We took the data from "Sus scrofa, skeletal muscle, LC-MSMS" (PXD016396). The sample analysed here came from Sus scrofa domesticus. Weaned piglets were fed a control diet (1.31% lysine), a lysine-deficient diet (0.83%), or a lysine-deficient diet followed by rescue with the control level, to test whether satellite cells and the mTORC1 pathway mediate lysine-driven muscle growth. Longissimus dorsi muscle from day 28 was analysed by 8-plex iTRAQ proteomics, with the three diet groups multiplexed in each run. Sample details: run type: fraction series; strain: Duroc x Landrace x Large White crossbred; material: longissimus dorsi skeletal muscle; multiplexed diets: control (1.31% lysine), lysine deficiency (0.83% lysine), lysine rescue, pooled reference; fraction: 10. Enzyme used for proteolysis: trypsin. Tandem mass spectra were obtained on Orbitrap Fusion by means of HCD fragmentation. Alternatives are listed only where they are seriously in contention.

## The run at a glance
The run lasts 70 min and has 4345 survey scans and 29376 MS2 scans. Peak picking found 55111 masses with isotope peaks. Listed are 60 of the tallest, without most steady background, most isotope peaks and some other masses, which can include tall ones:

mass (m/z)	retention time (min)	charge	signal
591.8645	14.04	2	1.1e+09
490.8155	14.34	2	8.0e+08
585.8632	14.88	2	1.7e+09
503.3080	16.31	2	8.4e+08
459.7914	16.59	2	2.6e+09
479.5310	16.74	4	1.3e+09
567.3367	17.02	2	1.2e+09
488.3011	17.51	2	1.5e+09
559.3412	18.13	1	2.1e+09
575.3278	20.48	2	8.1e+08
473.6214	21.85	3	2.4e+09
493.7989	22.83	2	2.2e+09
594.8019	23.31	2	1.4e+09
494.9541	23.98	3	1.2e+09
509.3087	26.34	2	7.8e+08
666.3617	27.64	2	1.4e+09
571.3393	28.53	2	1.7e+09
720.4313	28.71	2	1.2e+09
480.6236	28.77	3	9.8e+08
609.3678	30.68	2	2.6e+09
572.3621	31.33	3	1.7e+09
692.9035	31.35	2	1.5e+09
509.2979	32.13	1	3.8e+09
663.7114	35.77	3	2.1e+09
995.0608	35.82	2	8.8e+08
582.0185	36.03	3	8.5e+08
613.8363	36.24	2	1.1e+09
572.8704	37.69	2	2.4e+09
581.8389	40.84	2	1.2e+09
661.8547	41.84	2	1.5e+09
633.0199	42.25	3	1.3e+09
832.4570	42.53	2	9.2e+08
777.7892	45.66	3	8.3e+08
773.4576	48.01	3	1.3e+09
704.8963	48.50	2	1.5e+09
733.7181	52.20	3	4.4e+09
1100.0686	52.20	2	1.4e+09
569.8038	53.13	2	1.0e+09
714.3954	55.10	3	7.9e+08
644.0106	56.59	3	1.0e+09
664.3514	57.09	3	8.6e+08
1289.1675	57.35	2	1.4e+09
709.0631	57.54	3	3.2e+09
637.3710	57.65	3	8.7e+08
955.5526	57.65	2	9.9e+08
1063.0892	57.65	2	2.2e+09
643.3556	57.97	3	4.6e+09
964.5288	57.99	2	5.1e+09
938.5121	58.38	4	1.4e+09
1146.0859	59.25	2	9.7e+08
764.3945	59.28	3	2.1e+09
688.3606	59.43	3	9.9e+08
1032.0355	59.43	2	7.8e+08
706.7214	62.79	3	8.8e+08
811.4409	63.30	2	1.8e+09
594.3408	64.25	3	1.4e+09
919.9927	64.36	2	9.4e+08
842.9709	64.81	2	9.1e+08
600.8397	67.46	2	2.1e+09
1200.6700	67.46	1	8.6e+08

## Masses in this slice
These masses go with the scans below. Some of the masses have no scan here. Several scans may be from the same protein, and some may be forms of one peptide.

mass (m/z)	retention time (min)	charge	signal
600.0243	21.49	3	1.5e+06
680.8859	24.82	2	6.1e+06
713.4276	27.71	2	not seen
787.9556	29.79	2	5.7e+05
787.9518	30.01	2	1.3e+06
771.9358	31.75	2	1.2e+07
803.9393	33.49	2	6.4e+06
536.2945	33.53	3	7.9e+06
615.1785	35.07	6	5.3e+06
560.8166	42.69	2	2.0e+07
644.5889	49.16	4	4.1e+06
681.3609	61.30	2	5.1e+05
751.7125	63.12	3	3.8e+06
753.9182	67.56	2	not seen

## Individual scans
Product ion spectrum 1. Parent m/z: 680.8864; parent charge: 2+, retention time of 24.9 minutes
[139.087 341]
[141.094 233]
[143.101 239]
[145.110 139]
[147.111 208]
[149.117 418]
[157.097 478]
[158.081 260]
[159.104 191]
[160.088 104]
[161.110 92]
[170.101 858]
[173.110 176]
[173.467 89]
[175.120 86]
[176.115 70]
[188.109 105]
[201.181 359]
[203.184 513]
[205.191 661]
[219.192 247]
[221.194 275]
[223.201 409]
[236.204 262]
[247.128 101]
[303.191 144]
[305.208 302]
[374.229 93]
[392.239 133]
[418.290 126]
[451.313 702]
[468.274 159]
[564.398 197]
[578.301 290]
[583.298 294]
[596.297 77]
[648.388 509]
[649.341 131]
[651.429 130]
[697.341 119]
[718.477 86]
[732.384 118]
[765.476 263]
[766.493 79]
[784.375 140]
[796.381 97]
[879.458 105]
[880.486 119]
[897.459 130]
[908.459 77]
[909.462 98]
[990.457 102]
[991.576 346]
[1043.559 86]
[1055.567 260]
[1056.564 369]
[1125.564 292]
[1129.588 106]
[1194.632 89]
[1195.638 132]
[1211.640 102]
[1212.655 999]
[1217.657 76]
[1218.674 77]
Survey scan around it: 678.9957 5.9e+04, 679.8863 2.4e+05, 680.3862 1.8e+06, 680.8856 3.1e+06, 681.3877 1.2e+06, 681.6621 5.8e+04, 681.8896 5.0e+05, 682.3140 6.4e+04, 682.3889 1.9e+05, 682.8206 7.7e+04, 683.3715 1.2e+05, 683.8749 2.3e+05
Call: unknown

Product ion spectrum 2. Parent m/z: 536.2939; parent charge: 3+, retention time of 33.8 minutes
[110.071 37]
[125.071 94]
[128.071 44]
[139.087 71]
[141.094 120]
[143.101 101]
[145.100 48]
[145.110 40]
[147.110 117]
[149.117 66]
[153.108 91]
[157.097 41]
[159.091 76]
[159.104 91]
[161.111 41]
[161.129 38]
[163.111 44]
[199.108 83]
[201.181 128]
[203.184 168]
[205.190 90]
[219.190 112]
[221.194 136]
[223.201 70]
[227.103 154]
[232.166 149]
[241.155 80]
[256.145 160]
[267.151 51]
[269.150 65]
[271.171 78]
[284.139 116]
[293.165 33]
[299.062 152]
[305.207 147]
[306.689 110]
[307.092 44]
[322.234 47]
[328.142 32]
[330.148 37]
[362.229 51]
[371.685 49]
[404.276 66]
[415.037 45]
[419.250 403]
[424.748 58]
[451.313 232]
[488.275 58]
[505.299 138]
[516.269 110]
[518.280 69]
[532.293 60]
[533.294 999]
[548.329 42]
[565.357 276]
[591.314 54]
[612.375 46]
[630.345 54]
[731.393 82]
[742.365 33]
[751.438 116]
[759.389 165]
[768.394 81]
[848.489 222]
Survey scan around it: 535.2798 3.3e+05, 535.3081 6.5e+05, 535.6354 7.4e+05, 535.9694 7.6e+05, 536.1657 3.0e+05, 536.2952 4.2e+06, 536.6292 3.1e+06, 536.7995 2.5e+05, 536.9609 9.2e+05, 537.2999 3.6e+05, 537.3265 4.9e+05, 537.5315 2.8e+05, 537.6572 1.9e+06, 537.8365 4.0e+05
Call: [iTRAQ8plex]-NNPEPWNK[iTRAQ8plex] [99%]
Ion assignments: 159.091: imm. W, 199.108: int PE-CO, 227.103: int PE, 256.145: int PW-CO, 284.139: int PW, 419.250: b1, 424.748: y4 2+, 451.313: y1, 505.299: a2, 516.269: b2-NH3, 533.294: b2, 548.329: y2-NH3, 565.357: y2, 630.345: b3, 731.393: a4, 742.365: b4-NH3, 751.438: y3, 759.389: b4, 848.489: y4

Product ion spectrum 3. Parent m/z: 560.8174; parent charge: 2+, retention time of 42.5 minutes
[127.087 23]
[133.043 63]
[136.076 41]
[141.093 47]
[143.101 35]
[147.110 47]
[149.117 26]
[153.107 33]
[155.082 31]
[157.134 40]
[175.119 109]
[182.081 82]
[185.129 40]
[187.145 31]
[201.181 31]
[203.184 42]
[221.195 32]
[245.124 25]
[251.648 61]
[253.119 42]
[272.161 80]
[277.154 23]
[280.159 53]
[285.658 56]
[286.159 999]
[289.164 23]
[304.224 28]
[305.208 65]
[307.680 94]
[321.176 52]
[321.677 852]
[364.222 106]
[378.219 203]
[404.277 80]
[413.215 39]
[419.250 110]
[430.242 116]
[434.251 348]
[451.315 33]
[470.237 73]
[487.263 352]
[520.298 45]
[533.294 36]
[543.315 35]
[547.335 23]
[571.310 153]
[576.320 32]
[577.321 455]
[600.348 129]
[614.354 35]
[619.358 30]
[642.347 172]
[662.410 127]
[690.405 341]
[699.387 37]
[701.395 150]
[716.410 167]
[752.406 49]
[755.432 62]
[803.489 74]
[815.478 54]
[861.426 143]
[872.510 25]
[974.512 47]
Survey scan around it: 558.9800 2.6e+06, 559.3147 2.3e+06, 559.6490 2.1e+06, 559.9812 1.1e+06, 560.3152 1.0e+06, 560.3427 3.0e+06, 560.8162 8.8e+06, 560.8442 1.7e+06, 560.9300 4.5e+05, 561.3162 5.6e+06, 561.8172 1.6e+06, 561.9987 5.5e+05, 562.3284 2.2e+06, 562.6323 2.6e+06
Call: unassigned

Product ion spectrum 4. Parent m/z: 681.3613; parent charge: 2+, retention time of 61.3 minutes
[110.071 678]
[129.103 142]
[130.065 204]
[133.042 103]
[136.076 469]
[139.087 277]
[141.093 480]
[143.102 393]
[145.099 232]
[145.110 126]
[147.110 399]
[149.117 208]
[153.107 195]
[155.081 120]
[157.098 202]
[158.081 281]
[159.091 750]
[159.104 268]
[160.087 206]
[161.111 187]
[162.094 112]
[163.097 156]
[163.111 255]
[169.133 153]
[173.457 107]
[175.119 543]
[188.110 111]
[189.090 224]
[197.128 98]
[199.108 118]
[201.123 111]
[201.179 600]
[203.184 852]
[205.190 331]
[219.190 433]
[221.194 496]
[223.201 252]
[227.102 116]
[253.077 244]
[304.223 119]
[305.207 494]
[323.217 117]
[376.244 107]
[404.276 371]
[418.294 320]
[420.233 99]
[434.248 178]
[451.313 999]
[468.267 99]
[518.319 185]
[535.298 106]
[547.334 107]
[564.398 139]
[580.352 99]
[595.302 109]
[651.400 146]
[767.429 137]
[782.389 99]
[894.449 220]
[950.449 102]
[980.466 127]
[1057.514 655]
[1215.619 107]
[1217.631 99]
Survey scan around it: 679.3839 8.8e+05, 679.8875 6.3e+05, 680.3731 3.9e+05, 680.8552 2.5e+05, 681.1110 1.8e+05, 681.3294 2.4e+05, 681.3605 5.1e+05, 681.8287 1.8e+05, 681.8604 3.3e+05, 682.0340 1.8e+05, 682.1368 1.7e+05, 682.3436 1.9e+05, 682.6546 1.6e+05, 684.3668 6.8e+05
Call: [iTRAQ8plex]-YGLEC[Carbamidomethyl]LFR [90%]
Ion assignments: 133.042: imm. C(cam), 136.076: imm. Y, 175.119: y1, 468.267: b1, 595.302: y4, 767.429: b4, 894.449: y7

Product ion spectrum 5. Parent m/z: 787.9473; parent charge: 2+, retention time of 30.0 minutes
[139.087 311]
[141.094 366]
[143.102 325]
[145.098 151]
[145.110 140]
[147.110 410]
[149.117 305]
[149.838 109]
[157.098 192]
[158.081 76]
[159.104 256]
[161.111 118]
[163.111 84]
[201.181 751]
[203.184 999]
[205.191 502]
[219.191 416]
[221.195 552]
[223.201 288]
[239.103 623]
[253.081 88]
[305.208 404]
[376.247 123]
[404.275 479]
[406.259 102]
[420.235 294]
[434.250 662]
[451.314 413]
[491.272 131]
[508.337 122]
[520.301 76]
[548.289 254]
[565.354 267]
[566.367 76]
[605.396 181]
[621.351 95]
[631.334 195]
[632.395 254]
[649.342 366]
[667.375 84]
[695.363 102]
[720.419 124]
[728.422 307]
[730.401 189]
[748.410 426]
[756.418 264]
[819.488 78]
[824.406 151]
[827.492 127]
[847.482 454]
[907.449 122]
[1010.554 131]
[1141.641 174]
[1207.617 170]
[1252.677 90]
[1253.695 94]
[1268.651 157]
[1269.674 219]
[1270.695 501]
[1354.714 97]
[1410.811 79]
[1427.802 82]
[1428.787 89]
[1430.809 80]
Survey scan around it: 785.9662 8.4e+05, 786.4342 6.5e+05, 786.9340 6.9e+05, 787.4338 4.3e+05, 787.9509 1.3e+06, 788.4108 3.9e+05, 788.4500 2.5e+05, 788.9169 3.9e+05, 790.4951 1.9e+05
Call: [iTRAQ8plex]-EGGTVVYGGK[iTRAQ8plex] [99%]
Ion assignments: 406.259: a1, 434.250: b1, 451.314: y1, 491.272: b2, 508.337: y2, 520.301: a3, 548.289: b3, 565.354: y3, 621.351: a4, 631.334: b4-H2O, 649.342: b4, 720.419: a5, 728.422: y4, 730.401: b5-H2O, 748.410: b5, 827.492: y5, 847.482: b6, 1010.554: b7, 1141.641: y9

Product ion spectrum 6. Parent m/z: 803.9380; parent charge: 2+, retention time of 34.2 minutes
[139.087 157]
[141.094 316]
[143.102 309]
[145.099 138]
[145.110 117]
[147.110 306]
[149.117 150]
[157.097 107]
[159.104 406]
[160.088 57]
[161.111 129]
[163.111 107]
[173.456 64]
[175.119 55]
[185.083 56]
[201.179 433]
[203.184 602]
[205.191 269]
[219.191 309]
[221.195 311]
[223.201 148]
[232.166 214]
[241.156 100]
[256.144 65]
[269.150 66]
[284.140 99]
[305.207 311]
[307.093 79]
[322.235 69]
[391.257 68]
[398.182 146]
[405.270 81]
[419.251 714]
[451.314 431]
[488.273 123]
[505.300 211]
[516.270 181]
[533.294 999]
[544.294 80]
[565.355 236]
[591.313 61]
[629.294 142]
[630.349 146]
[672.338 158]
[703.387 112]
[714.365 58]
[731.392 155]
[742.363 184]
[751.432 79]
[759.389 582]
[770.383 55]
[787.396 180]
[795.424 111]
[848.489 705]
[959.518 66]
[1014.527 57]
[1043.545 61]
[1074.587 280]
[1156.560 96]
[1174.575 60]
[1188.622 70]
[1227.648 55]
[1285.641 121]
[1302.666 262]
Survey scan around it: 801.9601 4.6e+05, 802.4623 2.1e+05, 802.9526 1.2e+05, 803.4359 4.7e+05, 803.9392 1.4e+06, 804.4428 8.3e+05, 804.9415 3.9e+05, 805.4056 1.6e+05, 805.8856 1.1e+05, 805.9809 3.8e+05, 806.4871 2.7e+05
The same neutral mass as scan 2, in a different charge state and at about the same time. Shared peaks include scan 2's b1, b2, b3, b4, y1, y2, y3 and y4.
Call: [iTRAQ8plex]-NNPEPWNK[iTRAQ8plex] [99%]
Ion assignments: 256.144: int PW-CO, 284.140: int PW, 391.257: a1, 398.182: int PWN, 419.251: b1, 451.314: y1, 505.300: a2, 516.270: b2-NH3, 533.294: b2, 565.355: y2, 630.349: b3, 731.392: a4, 742.363: b4-NH3, 751.432: y3, 759.389: b4, 795.424: precursor-NH3 2+, 848.489: y4, 959.518: y5-H2O, 1074.587: y6, 1156.560: b7, 1188.622: y7

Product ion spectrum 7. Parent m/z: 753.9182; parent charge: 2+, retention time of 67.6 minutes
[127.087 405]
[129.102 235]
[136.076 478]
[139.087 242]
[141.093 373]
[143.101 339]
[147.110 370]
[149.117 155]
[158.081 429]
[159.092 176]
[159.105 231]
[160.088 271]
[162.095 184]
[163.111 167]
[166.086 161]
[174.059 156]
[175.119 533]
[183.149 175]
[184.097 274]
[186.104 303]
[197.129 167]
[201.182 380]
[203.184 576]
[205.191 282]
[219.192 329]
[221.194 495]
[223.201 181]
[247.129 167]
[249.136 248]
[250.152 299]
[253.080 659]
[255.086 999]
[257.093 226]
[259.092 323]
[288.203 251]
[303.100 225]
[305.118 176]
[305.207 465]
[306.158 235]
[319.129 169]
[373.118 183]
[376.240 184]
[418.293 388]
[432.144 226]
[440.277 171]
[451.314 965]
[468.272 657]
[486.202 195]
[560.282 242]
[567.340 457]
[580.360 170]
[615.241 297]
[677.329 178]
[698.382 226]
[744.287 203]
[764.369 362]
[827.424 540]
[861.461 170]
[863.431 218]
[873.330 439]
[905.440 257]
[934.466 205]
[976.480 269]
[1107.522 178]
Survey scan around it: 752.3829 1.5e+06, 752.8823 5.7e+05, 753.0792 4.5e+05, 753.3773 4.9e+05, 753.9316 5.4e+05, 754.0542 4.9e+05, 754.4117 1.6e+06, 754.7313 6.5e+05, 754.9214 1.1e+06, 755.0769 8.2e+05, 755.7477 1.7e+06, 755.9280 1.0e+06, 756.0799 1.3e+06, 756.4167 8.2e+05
Call: [Acetyl]-MEEIGILVEK[iTRAQ8plex] [90%]
Ion assignments: 174.059: b1, 303.100: b2, 432.144: b3, 451.314: y1, 580.360: y2

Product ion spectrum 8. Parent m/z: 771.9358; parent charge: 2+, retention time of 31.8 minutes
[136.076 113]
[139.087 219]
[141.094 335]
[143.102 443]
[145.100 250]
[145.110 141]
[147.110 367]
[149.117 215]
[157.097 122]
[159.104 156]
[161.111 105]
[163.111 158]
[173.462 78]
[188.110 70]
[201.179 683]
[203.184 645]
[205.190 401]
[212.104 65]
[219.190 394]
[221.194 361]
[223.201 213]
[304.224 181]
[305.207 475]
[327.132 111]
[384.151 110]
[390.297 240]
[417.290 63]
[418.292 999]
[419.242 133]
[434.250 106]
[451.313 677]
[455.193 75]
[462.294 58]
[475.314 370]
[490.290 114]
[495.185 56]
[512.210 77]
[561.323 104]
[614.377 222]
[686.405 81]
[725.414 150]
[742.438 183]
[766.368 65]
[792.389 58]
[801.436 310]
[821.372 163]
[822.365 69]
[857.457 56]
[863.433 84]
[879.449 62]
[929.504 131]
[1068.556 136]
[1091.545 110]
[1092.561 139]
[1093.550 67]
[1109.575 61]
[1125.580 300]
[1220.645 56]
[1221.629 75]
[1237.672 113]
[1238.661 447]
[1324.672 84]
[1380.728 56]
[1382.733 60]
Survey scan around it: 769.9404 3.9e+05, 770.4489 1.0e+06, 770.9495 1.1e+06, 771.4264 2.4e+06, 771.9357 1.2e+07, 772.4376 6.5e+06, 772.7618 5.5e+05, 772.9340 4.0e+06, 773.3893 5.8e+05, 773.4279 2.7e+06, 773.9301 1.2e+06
Call: [iTRAQ8plex]-LGPNDQYK[iTRAQ8plex] [99%]
Ion assignments: 136.076: imm. Y, 384.151: int GPND, 390.297: a1, 418.292: b1, 451.313: y1, 475.314: b2, 614.377: y2, 686.405: b4, 725.414: y3-NH3, 742.438: y3, 801.436: b5, 857.457: y4, 929.504: b6, 1068.556: y6, 1092.561: b7, 1125.580: y7

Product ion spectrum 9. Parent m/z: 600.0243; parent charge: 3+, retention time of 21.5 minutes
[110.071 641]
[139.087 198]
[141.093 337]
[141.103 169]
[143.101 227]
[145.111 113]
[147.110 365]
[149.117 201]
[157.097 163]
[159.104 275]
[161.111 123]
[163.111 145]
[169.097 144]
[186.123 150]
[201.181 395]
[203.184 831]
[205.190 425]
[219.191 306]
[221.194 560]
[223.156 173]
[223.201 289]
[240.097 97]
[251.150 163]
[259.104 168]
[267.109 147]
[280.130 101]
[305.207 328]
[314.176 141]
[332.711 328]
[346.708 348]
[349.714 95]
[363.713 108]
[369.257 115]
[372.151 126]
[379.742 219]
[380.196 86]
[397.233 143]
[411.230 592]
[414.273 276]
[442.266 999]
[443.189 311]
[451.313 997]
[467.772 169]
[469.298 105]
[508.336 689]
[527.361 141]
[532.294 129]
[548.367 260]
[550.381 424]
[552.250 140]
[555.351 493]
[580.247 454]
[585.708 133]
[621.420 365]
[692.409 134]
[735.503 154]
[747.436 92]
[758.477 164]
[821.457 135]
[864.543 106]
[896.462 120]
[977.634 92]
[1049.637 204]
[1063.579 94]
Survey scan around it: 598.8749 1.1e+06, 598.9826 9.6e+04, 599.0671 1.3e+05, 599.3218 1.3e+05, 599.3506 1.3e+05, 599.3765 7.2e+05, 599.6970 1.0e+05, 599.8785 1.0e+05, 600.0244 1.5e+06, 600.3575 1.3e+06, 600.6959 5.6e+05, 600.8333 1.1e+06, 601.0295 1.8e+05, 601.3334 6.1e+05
Call: [iTRAQ8plex]-HHLELEK[iTRAQ8plex]QR [70%]; else [iTRAQ8plex]-HLHELEK[iTRAQ8plex]QR [10%]
The order of two neighbouring residues is in doubt.
Ion assignments, assuming the first: 110.071: imm. H, 346.708: b3 2+, 411.230: b4 2+, 414.273: a1, 442.266: b1, 467.772: b5 2+, 532.294: b6 2+, 692.409: b3, 821.457: b4, 1063.579: b6

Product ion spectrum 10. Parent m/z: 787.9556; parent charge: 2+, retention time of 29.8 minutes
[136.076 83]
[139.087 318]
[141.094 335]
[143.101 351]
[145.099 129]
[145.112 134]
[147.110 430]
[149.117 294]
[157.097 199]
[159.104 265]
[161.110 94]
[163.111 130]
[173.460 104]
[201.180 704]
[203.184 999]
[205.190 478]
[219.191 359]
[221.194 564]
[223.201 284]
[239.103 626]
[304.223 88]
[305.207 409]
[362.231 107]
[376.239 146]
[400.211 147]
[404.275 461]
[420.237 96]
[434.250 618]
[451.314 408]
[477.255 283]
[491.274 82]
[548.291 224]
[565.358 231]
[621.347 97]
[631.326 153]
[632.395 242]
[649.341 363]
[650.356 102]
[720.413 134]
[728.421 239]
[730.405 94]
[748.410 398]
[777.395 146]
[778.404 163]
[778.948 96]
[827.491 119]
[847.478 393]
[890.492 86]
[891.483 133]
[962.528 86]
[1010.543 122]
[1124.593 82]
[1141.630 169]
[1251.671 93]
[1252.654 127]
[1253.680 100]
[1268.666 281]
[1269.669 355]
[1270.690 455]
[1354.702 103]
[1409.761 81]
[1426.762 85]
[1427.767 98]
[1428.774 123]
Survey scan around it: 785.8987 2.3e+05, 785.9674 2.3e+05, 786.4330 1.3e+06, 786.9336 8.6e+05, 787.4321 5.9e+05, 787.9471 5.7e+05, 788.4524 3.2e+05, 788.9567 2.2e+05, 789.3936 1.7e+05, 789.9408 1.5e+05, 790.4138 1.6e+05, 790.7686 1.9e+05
Same precursor as scan 5 and at about the same time. Recurring here: that scan's b5, b6, b7, y1, y3, y4, y5 and y9.
Call: [iTRAQ8plex]-EGGTVVYGGK[iTRAQ8plex] [99%]
Ion assignments: 136.076: imm. Y, 434.250: b1, 451.314: y1, 491.274: b2, 548.291: b3, 565.358: y3, 621.347: a4, 631.326: b4-H2O, 649.341: b4, 720.413: a5, 728.421: y4, 730.405: b5-H2O, 748.410: b5, 778.948: precursor-H2O 2+, 827.491: y5, 847.478: b6, 1010.543: b7, 1124.593: b9, 1141.630: y9

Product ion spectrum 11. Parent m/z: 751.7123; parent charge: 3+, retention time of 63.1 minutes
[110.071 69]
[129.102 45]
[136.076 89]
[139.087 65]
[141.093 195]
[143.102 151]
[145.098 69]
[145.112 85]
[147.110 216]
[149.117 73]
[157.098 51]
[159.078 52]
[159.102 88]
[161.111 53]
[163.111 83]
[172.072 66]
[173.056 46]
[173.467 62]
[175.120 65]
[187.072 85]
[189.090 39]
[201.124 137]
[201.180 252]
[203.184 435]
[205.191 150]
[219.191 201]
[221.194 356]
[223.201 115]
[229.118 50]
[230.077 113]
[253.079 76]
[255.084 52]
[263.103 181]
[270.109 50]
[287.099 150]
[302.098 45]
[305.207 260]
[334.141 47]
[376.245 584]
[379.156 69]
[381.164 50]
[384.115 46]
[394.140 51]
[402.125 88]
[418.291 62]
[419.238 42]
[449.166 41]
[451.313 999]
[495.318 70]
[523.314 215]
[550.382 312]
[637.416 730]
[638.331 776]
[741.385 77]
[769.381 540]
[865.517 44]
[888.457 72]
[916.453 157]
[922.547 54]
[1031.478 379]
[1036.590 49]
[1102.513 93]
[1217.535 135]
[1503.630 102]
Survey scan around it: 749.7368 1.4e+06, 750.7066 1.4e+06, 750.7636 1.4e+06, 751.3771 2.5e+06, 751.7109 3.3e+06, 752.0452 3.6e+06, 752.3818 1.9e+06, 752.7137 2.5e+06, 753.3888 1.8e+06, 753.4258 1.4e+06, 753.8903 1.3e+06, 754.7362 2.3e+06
Call: no reliable match

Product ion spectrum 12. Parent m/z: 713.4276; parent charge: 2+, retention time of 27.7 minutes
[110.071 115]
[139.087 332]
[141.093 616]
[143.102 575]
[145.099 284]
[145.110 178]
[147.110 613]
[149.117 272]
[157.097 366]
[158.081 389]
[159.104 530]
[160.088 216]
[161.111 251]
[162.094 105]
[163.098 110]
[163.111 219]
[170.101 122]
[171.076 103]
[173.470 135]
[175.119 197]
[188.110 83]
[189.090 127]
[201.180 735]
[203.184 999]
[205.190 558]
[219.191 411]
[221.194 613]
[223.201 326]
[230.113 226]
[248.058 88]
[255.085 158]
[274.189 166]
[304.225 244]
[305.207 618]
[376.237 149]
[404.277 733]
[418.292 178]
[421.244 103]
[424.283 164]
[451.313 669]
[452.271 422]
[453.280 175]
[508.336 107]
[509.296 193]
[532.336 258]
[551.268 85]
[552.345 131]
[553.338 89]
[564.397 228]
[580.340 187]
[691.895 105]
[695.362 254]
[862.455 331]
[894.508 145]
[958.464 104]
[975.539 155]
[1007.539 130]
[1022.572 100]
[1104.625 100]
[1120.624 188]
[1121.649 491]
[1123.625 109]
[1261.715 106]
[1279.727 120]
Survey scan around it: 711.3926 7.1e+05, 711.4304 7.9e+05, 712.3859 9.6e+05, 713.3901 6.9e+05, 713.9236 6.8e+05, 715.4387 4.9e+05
Call: [iTRAQ8plex]-LNSNELK[iTRAQ8plex] [30%]; else [iTRAQ8plex]-VQTNDLK[iTRAQ8plex] [25%]
More than one sequence is compatible with the scan.
Ion assignments, assuming the first: 305.207: tag ion, 418.292: b1, 451.313: y1, 532.336: b2, 564.397: y2, 862.455: b5, 894.508: y5, 975.539: b6

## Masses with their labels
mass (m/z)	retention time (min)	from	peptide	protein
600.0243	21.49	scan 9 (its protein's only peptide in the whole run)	[iTRAQ8plex]-HHLELEK[iTRAQ8plex]QR (uncertain)	C2H2-type domain-containing protein (A0A8D1QDT6), if the peptide is right (rests on one peptide)
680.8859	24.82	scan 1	unknown	-
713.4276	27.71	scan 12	[iTRAQ8plex]-LNSNELK[iTRAQ8plex] (only a guess)	-
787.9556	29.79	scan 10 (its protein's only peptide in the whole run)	[iTRAQ8plex]-EGGTVVYGGK[iTRAQ8plex]	Alpha-aminoadipic semialdehyde dehydrogenase (A0A481AQ46) (rests on one peptide)
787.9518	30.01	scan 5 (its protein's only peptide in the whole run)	[iTRAQ8plex]-EGGTVVYGGK[iTRAQ8plex]	Alpha-aminoadipic semialdehyde dehydrogenase (A0A481AQ46) (rests on one peptide)
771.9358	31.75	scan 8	[iTRAQ8plex]-LGPNDQYK[iTRAQ8plex]	Cytochrome c oxidase subunit NDUFA4 (A0A4X1TPE6)
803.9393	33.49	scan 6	[iTRAQ8plex]-NNPEPWNK[iTRAQ8plex]	Cytochrome c oxidase subunit NDUFA4 (A0A4X1TPE6)
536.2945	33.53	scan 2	[iTRAQ8plex]-NNPEPWNK[iTRAQ8plex]	Cytochrome c oxidase subunit NDUFA4 (A0A4X1TPE6)
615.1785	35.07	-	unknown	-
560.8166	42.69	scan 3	unknown	-
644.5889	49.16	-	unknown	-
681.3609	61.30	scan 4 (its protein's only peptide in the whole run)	[iTRAQ8plex]-YGLEC[Carbamidomethyl]LFR	La ribonucleoprotein 1, translational regulator (A0A4X1TWF5) (rests on one peptide)
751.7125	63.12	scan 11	unknown	-
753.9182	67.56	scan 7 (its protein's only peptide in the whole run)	[Acetyl]-MEEIGILVEK[iTRAQ8plex]	PSMC4 (rests on one peptide)

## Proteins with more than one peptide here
- Scans 2, 6 and 8: 2 peptides of Cytochrome c oxidase subunit NDUFA4 (A0A4X1TPE6). These scans cover residues 104-119 of its 137 residues.